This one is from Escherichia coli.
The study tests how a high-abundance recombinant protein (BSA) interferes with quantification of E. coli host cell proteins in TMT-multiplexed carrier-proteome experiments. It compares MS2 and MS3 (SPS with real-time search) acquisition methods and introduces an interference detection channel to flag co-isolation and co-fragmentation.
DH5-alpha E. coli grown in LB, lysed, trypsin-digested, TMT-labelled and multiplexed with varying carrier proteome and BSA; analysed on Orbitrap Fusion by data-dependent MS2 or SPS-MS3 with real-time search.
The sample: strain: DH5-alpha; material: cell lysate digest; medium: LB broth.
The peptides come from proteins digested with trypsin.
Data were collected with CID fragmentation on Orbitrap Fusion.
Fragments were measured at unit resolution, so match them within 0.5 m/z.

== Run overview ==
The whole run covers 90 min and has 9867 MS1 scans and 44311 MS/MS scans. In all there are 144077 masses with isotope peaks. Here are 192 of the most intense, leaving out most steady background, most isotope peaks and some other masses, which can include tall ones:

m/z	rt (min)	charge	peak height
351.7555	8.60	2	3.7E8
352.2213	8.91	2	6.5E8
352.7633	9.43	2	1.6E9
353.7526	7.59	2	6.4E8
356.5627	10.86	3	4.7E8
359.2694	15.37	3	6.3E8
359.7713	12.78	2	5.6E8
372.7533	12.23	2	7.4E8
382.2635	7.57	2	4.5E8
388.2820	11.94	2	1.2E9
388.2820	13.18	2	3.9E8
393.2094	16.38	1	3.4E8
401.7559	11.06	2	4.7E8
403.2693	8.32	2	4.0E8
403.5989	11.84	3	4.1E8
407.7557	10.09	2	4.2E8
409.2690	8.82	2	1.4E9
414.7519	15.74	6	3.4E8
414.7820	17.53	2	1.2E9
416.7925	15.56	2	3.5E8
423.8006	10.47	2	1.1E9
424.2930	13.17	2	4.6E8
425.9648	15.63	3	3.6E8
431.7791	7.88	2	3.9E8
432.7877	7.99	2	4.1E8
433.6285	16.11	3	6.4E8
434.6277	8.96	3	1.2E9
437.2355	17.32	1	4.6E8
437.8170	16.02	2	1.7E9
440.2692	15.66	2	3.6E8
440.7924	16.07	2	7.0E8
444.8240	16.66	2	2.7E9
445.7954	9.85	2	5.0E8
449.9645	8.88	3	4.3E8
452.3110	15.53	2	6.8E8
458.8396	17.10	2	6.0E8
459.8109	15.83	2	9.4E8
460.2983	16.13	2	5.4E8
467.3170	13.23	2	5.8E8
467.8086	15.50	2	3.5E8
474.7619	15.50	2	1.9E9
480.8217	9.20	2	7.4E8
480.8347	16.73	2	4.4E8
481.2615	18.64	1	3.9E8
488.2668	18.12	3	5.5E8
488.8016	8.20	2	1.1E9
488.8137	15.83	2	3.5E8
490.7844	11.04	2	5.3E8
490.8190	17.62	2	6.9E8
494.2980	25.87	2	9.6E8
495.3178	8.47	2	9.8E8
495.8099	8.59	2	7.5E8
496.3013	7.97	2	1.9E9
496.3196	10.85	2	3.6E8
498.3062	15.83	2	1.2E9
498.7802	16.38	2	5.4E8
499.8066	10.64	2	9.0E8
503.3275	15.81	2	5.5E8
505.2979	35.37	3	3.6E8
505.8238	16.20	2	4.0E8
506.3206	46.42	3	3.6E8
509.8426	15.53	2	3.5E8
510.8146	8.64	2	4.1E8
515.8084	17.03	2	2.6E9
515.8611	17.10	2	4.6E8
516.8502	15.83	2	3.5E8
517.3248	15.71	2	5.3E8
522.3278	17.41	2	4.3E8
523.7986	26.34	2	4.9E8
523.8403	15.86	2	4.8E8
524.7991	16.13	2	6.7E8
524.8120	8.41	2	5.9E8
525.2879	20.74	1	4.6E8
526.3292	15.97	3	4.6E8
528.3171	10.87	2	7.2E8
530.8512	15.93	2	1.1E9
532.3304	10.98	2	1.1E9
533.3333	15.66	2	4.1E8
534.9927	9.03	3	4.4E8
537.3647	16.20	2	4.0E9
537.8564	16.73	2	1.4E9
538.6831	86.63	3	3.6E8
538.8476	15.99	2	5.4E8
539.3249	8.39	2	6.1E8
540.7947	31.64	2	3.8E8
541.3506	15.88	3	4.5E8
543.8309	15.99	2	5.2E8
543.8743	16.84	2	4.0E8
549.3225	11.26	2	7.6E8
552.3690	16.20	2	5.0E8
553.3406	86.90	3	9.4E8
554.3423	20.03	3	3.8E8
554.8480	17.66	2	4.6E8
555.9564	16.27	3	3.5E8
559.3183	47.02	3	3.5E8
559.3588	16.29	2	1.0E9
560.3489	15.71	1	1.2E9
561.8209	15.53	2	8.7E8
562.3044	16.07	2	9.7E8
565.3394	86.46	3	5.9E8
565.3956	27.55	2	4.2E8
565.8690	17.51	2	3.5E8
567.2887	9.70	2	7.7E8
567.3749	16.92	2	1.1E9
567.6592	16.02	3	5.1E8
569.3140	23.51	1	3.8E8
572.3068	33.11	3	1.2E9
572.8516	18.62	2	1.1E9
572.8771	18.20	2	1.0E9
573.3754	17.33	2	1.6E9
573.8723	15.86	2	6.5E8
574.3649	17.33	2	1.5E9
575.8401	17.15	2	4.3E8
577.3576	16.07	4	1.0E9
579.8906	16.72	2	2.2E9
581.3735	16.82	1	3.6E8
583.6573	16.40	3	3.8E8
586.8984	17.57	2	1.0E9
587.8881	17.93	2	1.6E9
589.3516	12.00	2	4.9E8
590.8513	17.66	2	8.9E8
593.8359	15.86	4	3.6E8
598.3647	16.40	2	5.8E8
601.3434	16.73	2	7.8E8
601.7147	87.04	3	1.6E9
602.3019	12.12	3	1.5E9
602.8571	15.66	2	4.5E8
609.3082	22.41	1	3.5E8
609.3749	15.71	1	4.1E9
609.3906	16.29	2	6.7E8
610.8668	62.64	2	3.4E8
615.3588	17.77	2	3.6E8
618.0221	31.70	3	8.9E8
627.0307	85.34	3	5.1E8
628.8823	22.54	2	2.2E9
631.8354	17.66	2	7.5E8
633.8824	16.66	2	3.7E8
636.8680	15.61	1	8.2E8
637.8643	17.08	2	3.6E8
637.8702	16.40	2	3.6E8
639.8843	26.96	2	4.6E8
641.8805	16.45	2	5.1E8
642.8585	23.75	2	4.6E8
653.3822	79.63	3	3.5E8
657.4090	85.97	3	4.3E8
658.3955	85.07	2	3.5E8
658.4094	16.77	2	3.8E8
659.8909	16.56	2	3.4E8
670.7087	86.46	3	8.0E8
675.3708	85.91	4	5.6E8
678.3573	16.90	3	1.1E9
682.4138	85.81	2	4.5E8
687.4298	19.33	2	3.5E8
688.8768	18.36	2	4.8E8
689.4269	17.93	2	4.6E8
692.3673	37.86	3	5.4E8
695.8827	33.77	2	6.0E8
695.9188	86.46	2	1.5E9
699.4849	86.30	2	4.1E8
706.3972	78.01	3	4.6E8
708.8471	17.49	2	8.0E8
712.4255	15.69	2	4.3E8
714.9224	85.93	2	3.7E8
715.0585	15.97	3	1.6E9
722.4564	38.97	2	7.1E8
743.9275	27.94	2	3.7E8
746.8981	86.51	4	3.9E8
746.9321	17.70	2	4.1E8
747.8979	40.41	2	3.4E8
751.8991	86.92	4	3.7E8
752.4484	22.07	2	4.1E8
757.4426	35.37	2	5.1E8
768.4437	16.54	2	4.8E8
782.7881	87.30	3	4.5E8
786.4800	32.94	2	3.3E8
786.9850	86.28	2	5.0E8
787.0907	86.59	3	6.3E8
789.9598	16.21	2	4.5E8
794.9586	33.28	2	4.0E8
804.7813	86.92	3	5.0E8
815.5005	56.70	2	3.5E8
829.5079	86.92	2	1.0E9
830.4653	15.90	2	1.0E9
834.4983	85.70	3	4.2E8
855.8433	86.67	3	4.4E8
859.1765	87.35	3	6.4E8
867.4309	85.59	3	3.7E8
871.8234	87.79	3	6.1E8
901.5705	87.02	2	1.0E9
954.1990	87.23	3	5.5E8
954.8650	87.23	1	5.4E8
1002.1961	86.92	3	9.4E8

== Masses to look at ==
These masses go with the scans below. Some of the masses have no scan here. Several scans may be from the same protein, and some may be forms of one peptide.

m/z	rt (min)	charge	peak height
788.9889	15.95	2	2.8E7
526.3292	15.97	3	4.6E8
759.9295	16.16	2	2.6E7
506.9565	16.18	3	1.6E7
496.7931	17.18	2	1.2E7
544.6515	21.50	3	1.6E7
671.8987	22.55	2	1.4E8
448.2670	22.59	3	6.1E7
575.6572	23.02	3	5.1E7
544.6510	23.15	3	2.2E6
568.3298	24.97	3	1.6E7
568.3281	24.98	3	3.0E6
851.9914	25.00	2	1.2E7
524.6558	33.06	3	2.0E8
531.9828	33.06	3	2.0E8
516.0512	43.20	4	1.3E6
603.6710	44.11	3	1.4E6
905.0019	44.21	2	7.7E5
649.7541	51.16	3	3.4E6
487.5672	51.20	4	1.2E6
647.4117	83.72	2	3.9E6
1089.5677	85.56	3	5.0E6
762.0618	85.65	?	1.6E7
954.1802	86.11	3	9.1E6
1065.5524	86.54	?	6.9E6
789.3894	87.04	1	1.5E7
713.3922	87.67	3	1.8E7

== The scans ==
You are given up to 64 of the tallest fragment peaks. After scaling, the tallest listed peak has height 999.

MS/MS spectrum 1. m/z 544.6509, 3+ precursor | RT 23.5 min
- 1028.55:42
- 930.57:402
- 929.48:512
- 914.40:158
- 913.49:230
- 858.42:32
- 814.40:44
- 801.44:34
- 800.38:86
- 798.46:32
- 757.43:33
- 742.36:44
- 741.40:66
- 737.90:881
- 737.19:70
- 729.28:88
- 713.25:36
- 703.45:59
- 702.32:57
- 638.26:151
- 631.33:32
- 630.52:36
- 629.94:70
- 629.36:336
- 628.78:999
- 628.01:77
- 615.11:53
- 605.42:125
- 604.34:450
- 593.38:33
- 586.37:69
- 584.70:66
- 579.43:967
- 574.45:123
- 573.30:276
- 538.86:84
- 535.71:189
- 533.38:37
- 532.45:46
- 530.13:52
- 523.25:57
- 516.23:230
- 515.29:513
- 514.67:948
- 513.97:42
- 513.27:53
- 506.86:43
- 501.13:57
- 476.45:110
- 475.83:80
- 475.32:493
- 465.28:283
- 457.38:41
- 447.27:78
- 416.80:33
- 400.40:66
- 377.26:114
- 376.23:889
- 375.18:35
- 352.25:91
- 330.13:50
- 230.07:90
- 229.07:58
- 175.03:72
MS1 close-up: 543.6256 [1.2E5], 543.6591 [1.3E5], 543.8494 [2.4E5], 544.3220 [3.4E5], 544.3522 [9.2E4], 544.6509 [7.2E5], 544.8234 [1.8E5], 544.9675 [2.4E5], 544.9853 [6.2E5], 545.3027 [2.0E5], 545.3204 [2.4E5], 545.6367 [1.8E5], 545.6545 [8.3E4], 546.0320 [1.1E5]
Ranking:
1) [TMT6plex]-LEEAGAEVEVK[TMT6plex] (firm)
Marked peaks: y4++ at 352.25 | y1+ at 376.23 | y1+ M+1 at 377.26 | y5++ at 416.80 | b7++ at 465.28 | y2+ at 475.32 | b8++ at 514.67 | parent-H2O+++ at 538.86 | a3+ at 573.30 | b9++ at 579.43 | y3-H2O+ at 586.37 | y3+ at 604.34 | y3+ M+1 at 605.42 | b10++ at 628.78 | y4+ at 703.45 | b5+ at 729.28 | b6+ at 800.38 | b6+ M+1 at 801.44 | y5-H2O+ at 814.40 | b7+ at 929.48 | b8+ at 1028.55

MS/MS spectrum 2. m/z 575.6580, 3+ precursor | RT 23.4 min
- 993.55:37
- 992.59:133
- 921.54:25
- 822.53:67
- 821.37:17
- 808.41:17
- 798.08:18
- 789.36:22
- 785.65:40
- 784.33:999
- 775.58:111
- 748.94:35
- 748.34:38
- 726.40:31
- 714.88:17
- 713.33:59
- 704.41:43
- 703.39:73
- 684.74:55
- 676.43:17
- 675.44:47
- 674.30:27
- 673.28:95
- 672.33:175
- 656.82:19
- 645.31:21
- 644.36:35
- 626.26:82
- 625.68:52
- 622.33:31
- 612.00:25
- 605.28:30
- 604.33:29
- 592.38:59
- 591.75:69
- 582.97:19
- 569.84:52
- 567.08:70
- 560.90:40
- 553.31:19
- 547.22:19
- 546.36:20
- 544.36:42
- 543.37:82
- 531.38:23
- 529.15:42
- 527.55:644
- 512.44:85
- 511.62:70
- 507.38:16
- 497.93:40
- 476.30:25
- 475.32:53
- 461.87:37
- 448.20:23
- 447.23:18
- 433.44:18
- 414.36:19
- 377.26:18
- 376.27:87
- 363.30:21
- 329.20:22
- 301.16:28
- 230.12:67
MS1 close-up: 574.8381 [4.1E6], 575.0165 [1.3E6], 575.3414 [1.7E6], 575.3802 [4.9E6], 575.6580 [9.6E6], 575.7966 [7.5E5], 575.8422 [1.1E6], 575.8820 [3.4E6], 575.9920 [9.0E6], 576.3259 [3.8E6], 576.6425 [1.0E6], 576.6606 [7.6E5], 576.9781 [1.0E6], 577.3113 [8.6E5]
Compared with scan 1, this peptide measures about 93.02 Da heavier. The peaks in common include that scan's y1+, y2+, y3+ and y4+. Moved by the same mass, divided by the ion's charge: that scan's b9++ to 626.26 (b10++ here), b10++ to 675.44 (b11++ here).
Ranking:
1) [TMT6plex]-ALEEAGAEVEVK[TMT6plex] plus a sodium ion in place of a proton (+21.982 Da), site not determined (good)
Marked peaks: b1+ at 301.16 | y1+ at 376.27 | y1+ M+1 at 377.26 | y2+ at 475.32 | y8++ at 527.55 | b3+ at 543.37 | y9++ at 591.75 | y3+ at 604.33 | b10++ at 626.26 | b4+ at 672.33 | b4+ M+1 at 673.28 | b11++ at 675.44 | y4+ at 703.39 | y4+ M+1 at 704.41

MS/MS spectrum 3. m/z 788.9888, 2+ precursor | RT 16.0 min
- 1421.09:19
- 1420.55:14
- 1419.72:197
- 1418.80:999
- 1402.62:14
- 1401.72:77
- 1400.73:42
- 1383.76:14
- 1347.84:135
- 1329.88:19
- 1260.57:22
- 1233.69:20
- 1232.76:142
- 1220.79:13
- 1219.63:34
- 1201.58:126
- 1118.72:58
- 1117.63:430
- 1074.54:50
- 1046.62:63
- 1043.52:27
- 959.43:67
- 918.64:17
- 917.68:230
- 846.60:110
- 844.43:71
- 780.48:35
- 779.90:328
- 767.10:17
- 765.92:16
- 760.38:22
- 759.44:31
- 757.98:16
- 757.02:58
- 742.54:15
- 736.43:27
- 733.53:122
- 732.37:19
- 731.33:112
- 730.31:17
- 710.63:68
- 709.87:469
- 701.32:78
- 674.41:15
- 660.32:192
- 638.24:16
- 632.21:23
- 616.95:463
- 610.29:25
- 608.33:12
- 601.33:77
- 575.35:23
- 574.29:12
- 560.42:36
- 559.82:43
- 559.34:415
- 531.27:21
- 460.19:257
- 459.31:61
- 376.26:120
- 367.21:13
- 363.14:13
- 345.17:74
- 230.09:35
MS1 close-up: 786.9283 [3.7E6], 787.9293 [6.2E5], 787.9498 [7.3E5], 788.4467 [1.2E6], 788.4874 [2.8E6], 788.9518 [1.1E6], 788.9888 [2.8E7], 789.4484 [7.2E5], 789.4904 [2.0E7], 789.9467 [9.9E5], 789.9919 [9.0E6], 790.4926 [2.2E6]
Ranking:
1) [TMT6plex]-DDAEALK[TMT6plex]K[TMT6plex] (firm)
Marked peaks: b1+ at 345.17 | y1+ at 376.26 | y4++ at 459.31 | b2+ at 460.19 | b3+ at 531.27 | y6++ at 559.34 | b7++ at 601.33 | y7++ at 616.95 | a4+ at 632.21 | b4+ at 660.32 | b5+ at 731.33 | b5+ M+1 at 732.37 | y2+ at 733.53 | parent-H2O++ at 779.90 | b6+ at 844.43 | y3+ at 846.60 | y4+ at 917.68 | y4+ M+1 at 918.64 | y5+ at 1046.62 | y6+ at 1117.63 | y6+ M+1 at 1118.72 | b7+ at 1201.58 | y7+ at 1232.76 | y7+ M+1 at 1233.69

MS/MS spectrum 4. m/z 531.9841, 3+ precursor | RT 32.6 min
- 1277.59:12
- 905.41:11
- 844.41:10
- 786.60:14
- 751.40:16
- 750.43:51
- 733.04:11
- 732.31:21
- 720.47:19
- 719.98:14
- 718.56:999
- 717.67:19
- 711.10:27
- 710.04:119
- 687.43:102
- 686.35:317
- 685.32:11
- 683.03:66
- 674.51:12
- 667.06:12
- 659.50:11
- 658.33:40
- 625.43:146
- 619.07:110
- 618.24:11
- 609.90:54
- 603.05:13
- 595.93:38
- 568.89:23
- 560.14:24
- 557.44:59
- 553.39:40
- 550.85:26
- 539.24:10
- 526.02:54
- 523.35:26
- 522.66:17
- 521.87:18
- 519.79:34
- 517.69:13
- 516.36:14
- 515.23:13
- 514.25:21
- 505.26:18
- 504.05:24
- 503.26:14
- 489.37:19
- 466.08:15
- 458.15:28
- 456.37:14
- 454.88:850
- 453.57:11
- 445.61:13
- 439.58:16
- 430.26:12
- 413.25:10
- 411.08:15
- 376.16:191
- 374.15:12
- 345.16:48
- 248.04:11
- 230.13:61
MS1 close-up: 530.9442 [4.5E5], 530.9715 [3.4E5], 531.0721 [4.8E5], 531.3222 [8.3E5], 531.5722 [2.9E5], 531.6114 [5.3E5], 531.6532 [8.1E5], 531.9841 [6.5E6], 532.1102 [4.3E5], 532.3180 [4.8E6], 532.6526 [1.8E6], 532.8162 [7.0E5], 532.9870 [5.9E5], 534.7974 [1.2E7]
Ranking: not identified

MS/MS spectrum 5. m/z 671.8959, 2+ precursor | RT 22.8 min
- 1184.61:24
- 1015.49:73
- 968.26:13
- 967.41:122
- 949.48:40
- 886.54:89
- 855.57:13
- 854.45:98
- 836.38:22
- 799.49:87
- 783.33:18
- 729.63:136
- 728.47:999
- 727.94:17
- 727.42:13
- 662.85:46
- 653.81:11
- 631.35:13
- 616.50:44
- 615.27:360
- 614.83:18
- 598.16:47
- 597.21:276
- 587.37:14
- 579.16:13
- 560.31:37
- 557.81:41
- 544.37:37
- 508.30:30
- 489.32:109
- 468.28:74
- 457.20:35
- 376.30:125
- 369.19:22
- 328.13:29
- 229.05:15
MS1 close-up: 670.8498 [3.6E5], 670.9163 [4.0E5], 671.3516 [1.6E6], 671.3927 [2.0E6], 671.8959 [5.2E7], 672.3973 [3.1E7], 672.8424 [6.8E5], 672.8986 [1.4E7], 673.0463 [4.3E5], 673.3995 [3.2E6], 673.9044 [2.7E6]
Ranking:
1) DLVESAPAALK[TMT6plex] (firm)
Marked peaks: b2+ at 229.05 | b3+ at 328.13 | y1+ at 376.30 | b4+ at 457.20 | y2+ at 489.32 | y8++ at 508.30 | b5+ at 544.37 | y9++ at 557.81 | y3+ at 560.31 | b6-H2O+ at 597.21 | b6-H2O+ M+1 at 598.16 | b6+ at 615.27 | y4+ at 631.35 | parent-H2O++ at 662.85 | y5+ at 728.47 | y5+ M+1 at 729.63 | b8+ at 783.33 | y6+ at 799.49 | b9-H2O+ at 836.38 | b9+ at 854.45 | b9+ M+1 at 855.57 | y7+ at 886.54 | b10-H2O+ at 949.48 | b10+ at 967.41 | b10+ M+1 at 968.26 | y8+ at 1015.49

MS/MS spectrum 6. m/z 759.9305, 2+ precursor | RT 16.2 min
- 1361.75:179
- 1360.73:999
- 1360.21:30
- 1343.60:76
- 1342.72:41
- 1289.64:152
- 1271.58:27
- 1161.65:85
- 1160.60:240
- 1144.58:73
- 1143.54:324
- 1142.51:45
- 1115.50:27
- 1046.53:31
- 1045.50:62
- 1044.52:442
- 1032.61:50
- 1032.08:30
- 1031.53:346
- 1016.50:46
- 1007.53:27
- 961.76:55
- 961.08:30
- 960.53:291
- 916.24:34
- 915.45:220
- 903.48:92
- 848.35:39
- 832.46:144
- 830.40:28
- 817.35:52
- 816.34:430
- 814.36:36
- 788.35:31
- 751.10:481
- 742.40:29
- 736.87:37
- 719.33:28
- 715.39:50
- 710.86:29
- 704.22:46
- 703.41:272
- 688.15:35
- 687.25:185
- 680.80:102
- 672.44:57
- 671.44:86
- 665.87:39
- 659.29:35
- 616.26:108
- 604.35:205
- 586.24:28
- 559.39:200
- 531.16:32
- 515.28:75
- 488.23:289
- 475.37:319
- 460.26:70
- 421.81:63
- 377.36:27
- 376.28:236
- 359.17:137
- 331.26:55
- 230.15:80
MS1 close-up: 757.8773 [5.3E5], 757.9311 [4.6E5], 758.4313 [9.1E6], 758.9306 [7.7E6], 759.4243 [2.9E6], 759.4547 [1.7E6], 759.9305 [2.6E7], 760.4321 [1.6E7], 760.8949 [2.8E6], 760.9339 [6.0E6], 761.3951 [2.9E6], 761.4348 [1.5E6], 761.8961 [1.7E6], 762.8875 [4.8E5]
Relative to scan 1, this peptide measures about 113.08 Da lighter. Recurring here: that scan's y1+, y2+, y3+ and y4+. Shifted by that mass: scan 1's b5+ to 616.26 (b4+ here), b6+ to 687.25 (b5+ here), b7+ to 816.34 (b6+ here), b8+ to 915.45 (b7+ here).
Ranking:
1) [TMT6plex]-EEAGAEVEVK[TMT6plex] (firm)
Marked peaks: a1+ at 331.26 | b1+ at 359.17 | y1+ at 376.28 | y1+ M+1 at 377.36 | a2+ at 460.26 | y2+ at 475.37 | b2+ at 488.23 | b3+ at 559.39 | y3+ at 604.35 | b4+ at 616.26 | a5+ at 659.29 | b5+ at 687.25 | b5+ M+1 at 688.15 | y4+ at 703.41 | y4+ M+1 at 704.22 | parent-H2O++ at 751.10 | a6+ at 788.35 | y5-H2O+ at 814.36 | b6+ at 816.34 | b6+ M+1 at 817.35 | y5+ at 832.46 | y6+ at 903.48 | b7+ at 915.45 | y7+ at 960.53 | a8+ at 1016.50 | y8+ at 1031.53 | b8+ at 1044.52 | b8+ M+1 at 1045.50 | a9+ at 1115.50 | y9-H2O+ at 1142.51 | b9+ at 1143.54 | b9+ M+1 at 1144.58 | y9+ at 1160.60 | y9+ M+1 at 1161.65

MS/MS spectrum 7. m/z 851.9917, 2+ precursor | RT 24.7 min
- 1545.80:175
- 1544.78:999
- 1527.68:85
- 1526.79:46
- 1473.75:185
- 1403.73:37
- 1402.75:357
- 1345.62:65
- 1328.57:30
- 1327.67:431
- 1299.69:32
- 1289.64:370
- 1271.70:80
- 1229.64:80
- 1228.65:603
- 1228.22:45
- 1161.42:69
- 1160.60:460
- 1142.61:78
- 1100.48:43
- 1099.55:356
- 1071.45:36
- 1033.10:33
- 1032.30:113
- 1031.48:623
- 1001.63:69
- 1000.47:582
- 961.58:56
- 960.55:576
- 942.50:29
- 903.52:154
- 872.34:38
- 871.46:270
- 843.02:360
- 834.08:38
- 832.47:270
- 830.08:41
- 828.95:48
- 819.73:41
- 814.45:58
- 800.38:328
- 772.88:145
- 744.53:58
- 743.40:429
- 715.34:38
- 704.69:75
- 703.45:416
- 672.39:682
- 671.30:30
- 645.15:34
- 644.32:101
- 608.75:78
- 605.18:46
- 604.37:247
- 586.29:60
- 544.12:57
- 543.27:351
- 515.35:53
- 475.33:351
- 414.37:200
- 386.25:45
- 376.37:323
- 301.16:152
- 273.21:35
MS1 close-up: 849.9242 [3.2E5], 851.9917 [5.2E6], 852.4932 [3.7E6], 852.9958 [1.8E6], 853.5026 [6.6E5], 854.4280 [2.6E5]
Relative to scan 2, this peptide measures about 21.98 Da lighter. The peaks in common include scan 2's b1+, b3+, b4+, y1+, y2+, y3+ and y4+.
Ranking:
1) [TMT6plex]-ALEEAGAEVEVK[TMT6plex] (firm)
Marked peaks: a1+ at 273.21 | b1+ at 301.16 | y1+ at 376.37 | a2+ at 386.25 | b2+ at 414.37 | y2+ at 475.33 | a3+ at 515.35 | b3+ at 543.27 | b3+ M+1 at 544.12 | y3-H2O+ at 586.29 | y3+ at 604.37 | y3+ M+1 at 605.18 | a4+ at 644.32 | b4+ at 672.39 | y4+ at 703.45 | a5+ at 715.34 | b5+ at 743.40 | b5+ M+1 at 744.53 | b6+ at 800.38 | y5-H2O+ at 814.45 | y5+ at 832.47 | parent-H2O++ at 843.02 | b7+ at 871.46 | b7+ M+1 at 872.34 | y6+ at 903.52 | y7-H2O+ at 942.50 | y7+ at 960.55 | y7+ M+1 at 961.58 | b8+ at 1000.47 | b8+ M+1 at 1001.63 | y8+ at 1031.48 | y8+ M+1 at 1032.30 | b9+ at 1099.55 | b9+ M+1 at 1100.48 | y9-H2O+ at 1142.61 | y9+ at 1160.60 | y9+ M+1 at 1161.42 | b10+ at 1228.65 | b10+ M+1 at 1229.64 | y10-H2O+ at 1271.70 | y10+ at 1289.64 | a11+ at 1299.69 | b11+ at 1327.67 | b11+ M+1 at 1328.57 | y11+ at 1402.75 | y11+ M+1 at 1403.73

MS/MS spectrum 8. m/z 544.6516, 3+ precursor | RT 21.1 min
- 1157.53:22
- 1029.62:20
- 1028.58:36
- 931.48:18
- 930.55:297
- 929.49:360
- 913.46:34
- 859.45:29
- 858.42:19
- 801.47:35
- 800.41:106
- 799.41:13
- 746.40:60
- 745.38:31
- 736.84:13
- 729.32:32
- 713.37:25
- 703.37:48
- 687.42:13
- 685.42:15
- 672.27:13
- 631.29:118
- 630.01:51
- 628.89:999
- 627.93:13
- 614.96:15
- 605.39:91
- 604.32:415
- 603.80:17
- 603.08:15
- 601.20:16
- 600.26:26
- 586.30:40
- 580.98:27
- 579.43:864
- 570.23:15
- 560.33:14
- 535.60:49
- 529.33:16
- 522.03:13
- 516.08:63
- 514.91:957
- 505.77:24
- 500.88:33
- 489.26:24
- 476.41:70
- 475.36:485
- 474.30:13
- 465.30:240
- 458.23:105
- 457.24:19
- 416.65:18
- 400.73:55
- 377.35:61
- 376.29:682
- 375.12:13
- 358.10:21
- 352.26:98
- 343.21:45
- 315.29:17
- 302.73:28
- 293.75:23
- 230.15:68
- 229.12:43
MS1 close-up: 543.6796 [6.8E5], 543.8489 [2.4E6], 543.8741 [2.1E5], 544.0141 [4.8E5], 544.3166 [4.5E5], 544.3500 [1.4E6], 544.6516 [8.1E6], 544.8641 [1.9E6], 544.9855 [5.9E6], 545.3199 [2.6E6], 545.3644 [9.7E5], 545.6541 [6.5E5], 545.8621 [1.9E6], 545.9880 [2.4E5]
Same precursor as scan 1, but 2 min earlier. Shared peaks include scan 1's b8++, b9++, b10++, y1+, y2+, y3+, y4+ and y4++.
Ranking:
1) [TMT6plex]-LEEAGAEVEVK[TMT6plex] (firm)
Marked peaks: y3++ at 302.73 | b1+ at 343.21 | y4++ at 352.26 | y1+ at 376.29 | y1+ M+1 at 377.35 | b6++ at 400.73 | y2-NH3+ at 458.23 | b7++ at 465.30 | y2+ at 475.36 | y2+ M+1 at 476.41 | b8-H2O++ at 505.77 | b8++ at 514.91 | b9++ at 579.43 | y9++ at 580.98 | y3-H2O+ at 586.30 | y3+ at 604.32 | y3+ M+1 at 605.39 | b10++ at 628.89 | y4+ at 703.37 | b5+ at 729.32 | b6+ at 800.41 | b6+ M+1 at 801.47 | b7+ at 929.49 | b8+ at 1028.58 | b8+ M+1 at 1029.62 | b9+ at 1157.53

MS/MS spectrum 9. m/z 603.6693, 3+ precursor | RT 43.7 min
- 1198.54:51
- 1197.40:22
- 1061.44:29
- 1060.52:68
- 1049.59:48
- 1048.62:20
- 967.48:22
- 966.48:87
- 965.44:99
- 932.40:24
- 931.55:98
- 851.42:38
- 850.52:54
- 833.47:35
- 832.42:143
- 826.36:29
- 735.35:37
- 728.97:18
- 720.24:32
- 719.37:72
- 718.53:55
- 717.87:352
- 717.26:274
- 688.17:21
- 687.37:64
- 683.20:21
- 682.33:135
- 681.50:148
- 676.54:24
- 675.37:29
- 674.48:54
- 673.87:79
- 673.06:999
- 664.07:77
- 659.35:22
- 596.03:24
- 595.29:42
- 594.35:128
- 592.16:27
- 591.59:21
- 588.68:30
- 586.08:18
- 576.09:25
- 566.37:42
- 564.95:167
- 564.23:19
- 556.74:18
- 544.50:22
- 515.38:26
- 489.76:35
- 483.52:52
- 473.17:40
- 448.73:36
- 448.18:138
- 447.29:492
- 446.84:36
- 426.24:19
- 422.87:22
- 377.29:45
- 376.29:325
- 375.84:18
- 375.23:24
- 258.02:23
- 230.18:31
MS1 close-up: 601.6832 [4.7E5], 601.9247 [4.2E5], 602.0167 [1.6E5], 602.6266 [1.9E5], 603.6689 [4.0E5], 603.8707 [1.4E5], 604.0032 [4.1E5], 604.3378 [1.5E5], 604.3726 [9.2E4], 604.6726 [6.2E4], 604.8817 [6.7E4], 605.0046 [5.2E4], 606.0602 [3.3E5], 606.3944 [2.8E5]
Ranking:
1) [TMT6plex]-ATITAYDYSFAK[TMT6plex] (firm)
Marked peaks: y1+ at 376.29 | y1+ M+1 at 377.29 | y2+ at 447.29 | y2+ M+1 at 448.18 | b3+ at 515.38 | b8++ at 564.95 | y3+ at 594.35 | y3+ M+1 at 595.29 | a5+ at 659.35 | b10-H2O++ at 673.06 | y4+ at 681.50 | b5+ at 687.37 | b5+ M+1 at 688.17 | b11++ at 717.26 | b6-H2O+ at 832.42 | b6-H2O+ M+1 at 833.47 | b6+ at 850.52 | b6+ M+1 at 851.42 | b7+ at 965.44

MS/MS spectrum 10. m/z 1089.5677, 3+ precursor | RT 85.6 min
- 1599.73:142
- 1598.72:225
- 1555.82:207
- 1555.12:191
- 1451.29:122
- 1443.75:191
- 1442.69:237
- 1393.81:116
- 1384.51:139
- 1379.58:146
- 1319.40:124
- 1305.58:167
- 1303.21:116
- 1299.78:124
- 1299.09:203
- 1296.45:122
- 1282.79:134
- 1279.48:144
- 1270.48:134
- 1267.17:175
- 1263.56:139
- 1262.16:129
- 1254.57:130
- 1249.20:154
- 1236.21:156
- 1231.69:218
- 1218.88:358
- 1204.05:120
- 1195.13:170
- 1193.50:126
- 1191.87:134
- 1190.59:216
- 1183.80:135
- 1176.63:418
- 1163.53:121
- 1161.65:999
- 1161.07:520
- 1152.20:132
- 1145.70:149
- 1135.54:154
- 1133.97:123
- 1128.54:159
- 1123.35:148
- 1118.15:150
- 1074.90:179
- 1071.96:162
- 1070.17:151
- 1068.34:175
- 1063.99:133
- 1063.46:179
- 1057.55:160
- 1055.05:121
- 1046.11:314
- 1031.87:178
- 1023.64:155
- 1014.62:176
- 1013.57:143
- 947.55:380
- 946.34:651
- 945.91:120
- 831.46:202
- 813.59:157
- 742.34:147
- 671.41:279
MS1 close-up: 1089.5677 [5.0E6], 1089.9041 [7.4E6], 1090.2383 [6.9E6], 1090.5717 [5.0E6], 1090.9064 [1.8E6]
Ranking:
1) [TMT6plex]-ASINTDDPGVQGVDIIHEYTVAAPAAGLSR (good)
Marked peaks: y7+ at 671.41 | y8+ at 742.34 | b6+ at 831.46 | b7+ at 946.34 | y11+ at 1013.57 | b18++ at 1046.11 | y23++ at 1161.07 | y12+ at 1176.63 | y24++ at 1218.88 | b23++ at 1299.09 | y13+ at 1305.58 | y14+ at 1442.69 | y14+ M+1 at 1443.75 | y15+ at 1555.82 | b14+ at 1598.72 | b14+ M+1 at 1599.73

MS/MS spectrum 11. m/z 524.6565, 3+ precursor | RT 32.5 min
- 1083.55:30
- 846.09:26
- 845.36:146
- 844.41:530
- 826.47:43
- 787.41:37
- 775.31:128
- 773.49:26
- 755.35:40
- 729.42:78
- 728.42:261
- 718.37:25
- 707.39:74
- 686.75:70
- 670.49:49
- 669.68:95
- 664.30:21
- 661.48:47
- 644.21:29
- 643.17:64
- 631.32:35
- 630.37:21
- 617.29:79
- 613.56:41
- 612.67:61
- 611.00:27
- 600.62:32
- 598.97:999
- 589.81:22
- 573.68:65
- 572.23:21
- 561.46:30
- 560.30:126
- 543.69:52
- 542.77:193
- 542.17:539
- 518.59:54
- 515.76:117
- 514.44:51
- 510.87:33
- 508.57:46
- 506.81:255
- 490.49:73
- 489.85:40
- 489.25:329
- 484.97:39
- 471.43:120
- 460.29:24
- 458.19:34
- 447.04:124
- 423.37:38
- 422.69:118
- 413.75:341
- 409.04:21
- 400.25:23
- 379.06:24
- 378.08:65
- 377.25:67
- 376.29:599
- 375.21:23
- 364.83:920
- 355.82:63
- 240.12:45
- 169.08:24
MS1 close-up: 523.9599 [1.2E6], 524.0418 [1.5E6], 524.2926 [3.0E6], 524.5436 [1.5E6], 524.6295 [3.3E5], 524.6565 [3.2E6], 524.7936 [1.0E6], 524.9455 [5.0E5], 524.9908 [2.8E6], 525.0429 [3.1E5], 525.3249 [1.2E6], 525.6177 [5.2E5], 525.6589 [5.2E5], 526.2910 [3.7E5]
Compared with scan 5, the neutral mass is about 229.17 Da heavier. The peaks in common include that scan's y1+, y2+, y3+, y4+ and y5+. Shifted by that mass: that scan's b2+ to 458.19, b5+ to 773.49, b6+ to 844.41, b9+ to 1083.55.
Ranking:
1) [TMT6plex]-DLVESAPAALK[TMT6plex] (firm)
Marked peaks: y5++ at 364.83 | y1+ at 376.29 | y1+ M+1 at 377.25 | y6++ at 400.25 | b6-H2O++ at 413.75 | b6++ at 422.69 | b2+ at 458.19 | b7++ at 471.43 | y2+ at 489.25 | b8++ at 506.81 | b9++ at 542.17 | y3+ at 560.30 | y3+ M+1 at 561.46 | b10++ at 598.97 | y4+ at 631.32 | y5+ at 728.42 | y5+ M+1 at 729.42 | b5+ at 773.49 | b6+ at 844.41 | b6+ M+1 at 845.36 | b9+ at 1083.55

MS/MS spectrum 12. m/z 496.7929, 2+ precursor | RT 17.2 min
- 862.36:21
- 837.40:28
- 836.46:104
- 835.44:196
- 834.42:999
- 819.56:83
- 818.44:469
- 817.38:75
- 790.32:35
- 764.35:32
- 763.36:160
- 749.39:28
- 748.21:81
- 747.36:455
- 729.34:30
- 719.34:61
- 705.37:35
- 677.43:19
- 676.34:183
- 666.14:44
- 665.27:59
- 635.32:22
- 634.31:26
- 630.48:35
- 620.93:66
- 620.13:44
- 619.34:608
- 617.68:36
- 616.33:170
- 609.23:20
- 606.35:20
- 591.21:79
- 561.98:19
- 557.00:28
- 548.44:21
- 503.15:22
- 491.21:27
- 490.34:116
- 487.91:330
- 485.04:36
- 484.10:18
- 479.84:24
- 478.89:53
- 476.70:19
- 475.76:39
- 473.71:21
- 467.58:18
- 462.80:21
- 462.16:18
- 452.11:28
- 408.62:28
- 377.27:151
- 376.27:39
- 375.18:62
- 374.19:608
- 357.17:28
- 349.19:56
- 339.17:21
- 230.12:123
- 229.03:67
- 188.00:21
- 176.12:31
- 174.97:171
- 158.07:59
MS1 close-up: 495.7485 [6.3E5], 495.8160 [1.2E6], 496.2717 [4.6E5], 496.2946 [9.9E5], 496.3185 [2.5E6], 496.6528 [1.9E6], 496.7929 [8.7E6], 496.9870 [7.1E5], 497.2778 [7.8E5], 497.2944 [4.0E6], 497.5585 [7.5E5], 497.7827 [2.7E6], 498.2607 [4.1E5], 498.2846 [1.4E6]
Ranking:
1) [TMT6plex]-FLEGAAR (firm)
Marked peaks: y1-NH3+ at 158.07 | y1+ at 174.97 | a1+ at 349.19 | y4-NH3+ at 357.17 | y4+ at 374.19 | y4+ M+1 at 375.18 | b1+ at 377.27 | parent-H2O++ at 487.91 | b2+ at 490.34 | b2+ M+1 at 491.21 | y5+ at 503.15 | y6+ at 616.33 | b3+ at 619.34 | b4+ at 676.34 | b4+ M+1 at 677.43 | b5-H2O+ at 729.34 | b5+ at 747.36 | b5+ M+1 at 748.21 | b6+ at 818.44 | b6+ M+1 at 819.56

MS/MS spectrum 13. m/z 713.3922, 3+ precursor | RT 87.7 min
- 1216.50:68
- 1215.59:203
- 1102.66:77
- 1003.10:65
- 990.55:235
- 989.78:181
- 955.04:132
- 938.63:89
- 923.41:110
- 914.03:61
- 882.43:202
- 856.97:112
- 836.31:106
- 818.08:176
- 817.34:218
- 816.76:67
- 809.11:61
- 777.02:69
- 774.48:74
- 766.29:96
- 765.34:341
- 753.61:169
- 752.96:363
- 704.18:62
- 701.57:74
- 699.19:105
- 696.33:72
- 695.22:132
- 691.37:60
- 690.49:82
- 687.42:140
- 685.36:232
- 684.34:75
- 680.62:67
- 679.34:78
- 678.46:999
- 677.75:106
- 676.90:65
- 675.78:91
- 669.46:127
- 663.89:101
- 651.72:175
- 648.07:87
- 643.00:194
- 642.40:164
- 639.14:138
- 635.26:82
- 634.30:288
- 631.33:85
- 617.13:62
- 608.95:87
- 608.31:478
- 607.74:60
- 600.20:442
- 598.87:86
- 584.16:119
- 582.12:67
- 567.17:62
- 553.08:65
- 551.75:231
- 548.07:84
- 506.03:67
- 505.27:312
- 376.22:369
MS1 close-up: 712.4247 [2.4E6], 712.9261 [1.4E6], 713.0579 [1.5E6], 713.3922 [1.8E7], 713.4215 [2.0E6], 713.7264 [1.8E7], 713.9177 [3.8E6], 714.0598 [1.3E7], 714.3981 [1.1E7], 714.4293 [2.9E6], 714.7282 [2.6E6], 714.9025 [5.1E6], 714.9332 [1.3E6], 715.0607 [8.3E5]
Ranking:
1) [TMT6plex]-SVMDVVELISAMEEK[TMT6plex] (firm)
Marked peaks: y1+ at 376.22 | y2+ at 505.27 | b8++ at 551.75 | b9++ at 608.31 | y3+ at 634.30 | y3+ M+1 at 635.26 | b10-H2O++ at 643.00 | b10++ at 651.72 | b11-H2O++ at 678.46 | b11++ at 687.42 | b12++ at 752.96 | y4+ at 765.34 | y4+ M+1 at 766.29 | b13++ at 817.34 | y5+ at 836.31 | b14++ at 882.43 | y6+ at 923.41 | b8+ at 1102.66 | b9+ at 1215.59 | b9+ M+1 at 1216.50

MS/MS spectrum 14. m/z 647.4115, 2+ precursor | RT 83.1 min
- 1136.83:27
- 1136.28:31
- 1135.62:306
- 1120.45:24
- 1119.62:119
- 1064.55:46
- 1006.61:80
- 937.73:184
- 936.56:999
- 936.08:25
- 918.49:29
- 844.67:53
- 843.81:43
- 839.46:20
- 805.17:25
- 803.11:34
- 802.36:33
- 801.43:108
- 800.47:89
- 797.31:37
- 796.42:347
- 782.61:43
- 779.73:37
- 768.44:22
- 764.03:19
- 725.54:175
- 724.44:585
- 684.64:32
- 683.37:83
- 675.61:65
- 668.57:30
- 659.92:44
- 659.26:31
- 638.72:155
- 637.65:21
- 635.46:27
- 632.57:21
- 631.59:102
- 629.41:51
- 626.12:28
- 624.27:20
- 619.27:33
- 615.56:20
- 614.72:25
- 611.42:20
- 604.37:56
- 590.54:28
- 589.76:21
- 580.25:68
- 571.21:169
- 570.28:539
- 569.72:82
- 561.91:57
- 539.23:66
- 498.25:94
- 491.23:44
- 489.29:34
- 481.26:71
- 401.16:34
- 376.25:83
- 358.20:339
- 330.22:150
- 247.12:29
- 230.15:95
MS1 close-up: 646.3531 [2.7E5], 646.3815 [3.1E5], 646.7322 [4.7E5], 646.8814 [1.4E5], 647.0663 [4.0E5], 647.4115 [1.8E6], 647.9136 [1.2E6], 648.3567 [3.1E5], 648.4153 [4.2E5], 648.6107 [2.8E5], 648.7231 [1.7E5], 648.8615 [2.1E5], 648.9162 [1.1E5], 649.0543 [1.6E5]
Ranking:
1) [TMT6plex]-QPDLIPLLR (firm)
Marked peaks: a1+ at 330.22 | b1+ at 358.20 | y3+ at 401.16 | y4-NH3+ at 481.26 | y4+ at 498.25 | b3+ at 570.28 | b3+ M+1 at 571.21 | y5+ at 611.42 | b4+ at 683.37 | y6+ at 724.44 | y6+ M+1 at 725.54 | a5+ at 768.44 | b5+ at 796.42 | b5+ M+1 at 797.31 | y7+ at 839.46 | y8-H2O+ at 918.49 | y8+ at 936.56 | y8+ M+1 at 937.73 | b7+ at 1006.61 | b8+ at 1119.62 | b8+ M+1 at 1120.45

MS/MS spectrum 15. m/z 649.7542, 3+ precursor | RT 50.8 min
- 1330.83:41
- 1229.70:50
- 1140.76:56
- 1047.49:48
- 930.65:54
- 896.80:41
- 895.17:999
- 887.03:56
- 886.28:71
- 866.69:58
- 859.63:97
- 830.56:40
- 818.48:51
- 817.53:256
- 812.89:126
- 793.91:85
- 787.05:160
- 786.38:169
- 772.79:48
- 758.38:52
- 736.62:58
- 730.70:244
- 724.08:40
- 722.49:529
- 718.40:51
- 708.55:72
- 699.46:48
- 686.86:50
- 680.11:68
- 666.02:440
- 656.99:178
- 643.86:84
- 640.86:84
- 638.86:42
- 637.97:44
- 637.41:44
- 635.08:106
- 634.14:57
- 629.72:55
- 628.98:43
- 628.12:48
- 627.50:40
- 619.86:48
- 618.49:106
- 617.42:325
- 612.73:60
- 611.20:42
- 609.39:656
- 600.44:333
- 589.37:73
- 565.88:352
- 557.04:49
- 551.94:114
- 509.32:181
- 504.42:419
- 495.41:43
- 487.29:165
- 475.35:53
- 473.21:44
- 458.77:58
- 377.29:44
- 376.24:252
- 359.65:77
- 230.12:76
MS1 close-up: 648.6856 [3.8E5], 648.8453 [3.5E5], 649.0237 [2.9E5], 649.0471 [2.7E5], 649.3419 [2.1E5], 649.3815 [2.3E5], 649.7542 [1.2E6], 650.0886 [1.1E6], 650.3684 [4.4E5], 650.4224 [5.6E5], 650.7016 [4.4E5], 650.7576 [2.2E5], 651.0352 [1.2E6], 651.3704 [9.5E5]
Ranking:
1) [TMT6plex]-MK[TMT6plex]PTTISLLQK[TMT6plex] (firm)
Marked peaks: y1+ at 376.24 | y1+ M+1 at 377.29 | b4++ at 458.77 | y2-NH3+ at 487.29 | y2+ at 504.42 | b5++ at 509.32 | b6++ at 565.88 | b7-H2O++ or y3-NH3+ at 600.44 | b7++ at 609.39 | y3+ at 617.42 | y3+ M+1 at 618.49 | parent-H2O+++ at 643.86 | b8-H2O++ at 656.99 | b8++ at 666.02 | b2+ at 718.40 | b9++ at 722.49 | y4+ at 730.70 | b10++ at 786.38 | y10++ at 793.91 | y5+ at 817.53 | y5+ M+1 at 818.48 | y6+ at 930.65 | y9+ at 1229.70 | b8+ at 1330.83

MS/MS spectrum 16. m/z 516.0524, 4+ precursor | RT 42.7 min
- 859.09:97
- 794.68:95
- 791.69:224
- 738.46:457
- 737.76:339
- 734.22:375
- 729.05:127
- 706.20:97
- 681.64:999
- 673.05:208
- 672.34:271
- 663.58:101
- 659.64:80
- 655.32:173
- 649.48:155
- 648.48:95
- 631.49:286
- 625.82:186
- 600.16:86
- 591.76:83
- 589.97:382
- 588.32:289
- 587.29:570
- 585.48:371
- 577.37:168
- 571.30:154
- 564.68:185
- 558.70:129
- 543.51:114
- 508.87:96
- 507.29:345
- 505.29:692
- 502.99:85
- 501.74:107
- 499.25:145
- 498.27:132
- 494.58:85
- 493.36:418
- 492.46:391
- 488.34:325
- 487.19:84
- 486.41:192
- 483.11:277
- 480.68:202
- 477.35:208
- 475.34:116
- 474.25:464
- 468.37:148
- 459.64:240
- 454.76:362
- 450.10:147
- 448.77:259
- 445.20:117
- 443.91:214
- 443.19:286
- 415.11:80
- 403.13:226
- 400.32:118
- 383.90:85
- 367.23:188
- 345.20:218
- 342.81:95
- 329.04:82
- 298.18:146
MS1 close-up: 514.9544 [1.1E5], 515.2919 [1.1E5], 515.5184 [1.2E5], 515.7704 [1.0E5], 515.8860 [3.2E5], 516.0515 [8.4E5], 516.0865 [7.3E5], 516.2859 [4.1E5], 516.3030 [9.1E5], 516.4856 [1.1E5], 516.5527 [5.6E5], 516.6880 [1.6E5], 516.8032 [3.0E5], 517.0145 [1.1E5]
Ranking:
1) [TMT6plex]-HLDGNIRPQTILELGR (firm)
Marked peaks: b3++ at 298.18 | y3+ at 345.20 | b1+ at 367.23 | b5++ at 383.90 | b9-H2O+++ at 415.11 | b10+++ at 454.76 | y4+ at 474.25 | y4+ M+1 at 475.34 | b11+++ at 492.46 | y5+ at 587.29 | y5+ M+1 at 588.32 | y10++ at 591.76 | y11++ at 648.48 | b10++ at 681.64 | y13++ at 734.22 | b11++ at 737.76 | y14++ at 791.69 | b12++ at 794.68 | b13++ at 859.09

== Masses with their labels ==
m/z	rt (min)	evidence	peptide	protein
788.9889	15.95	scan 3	[TMT6plex]-DDAEALK[TMT6plex]K[TMT6plex]	rplL
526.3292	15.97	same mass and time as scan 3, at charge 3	[TMT6plex]-DDAEALK[TMT6plex]K[TMT6plex]	rplL
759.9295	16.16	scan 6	[TMT6plex]-EEAGAEVEVK[TMT6plex]	rplL
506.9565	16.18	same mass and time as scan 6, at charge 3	[TMT6plex]-EEAGAEVEVK[TMT6plex]	rplL
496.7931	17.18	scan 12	[TMT6plex]-FLEGAAR	atpE
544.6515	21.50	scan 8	[TMT6plex]-LEEAGAEVEVK[TMT6plex]	rplL
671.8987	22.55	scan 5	DLVESAPAALK[TMT6plex]	rplL
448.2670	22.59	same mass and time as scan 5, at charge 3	DLVESAPAALK[TMT6plex]	rplL
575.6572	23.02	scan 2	[TMT6plex]-ALEEAGAEVEVK[TMT6plex] with a sodium ion in place of a proton (+21.982 Da) (unlocalised)	rplL
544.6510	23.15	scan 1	[TMT6plex]-LEEAGAEVEVK[TMT6plex]	rplL
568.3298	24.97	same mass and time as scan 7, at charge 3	[TMT6plex]-ALEEAGAEVEVK[TMT6plex]	rplL
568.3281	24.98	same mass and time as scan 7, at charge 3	[TMT6plex]-ALEEAGAEVEVK[TMT6plex]	rplL
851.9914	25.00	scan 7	[TMT6plex]-ALEEAGAEVEVK[TMT6plex]	rplL
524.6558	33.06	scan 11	[TMT6plex]-DLVESAPAALK[TMT6plex]	rplL
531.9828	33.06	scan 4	unlabelled	-
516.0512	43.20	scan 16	[TMT6plex]-HLDGNIRPQTILELGR	add
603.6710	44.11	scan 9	[TMT6plex]-ATITAYDYSFAK[TMT6plex]	panB
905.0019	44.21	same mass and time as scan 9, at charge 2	[TMT6plex]-ATITAYDYSFAK[TMT6plex]	panB
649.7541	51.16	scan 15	[TMT6plex]-MK[TMT6plex]PTTISLLQK[TMT6plex]	panB
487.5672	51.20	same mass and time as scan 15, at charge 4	[TMT6plex]-MK[TMT6plex]PTTISLLQK[TMT6plex]	panB
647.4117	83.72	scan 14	[TMT6plex]-QPDLIPLLR	atpE
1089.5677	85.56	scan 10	[TMT6plex]-ASINTDDPGVQGVDIIHEYTVAAPAAGLSR	add
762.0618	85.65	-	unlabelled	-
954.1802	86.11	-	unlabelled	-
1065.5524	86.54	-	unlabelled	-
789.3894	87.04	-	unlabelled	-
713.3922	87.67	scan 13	[TMT6plex]-SVMDVVELISAMEEK[TMT6plex]	rplL

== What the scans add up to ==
- Scans 1, 2, 3, 5, 6, 7, 8, 11 and 13: 6 peptides of Large ribosomal subunit protein bL12 (rplL, P0A7K4). These scans cover residues 16-30, 86-96 and 102-121 of its 121 residues.
- Scans 9 and 15: 2 peptides of 3-methyl-2-oxobutanoate hydroxymethyltransferase (panB, P31057). These scans cover residues 1-11 and 20-31 of its 264 residues.
- Scans 10 and 16: 2 peptides of Adenosine deaminase (add, Q8X661). These scans cover residues 14-29 and 273-302 of its 333 residues.
- Scans 12 and 14: 2 peptides of ATP synthase subunit c (atpE, P68701). These scans cover residues 35-50 of its 79 residues.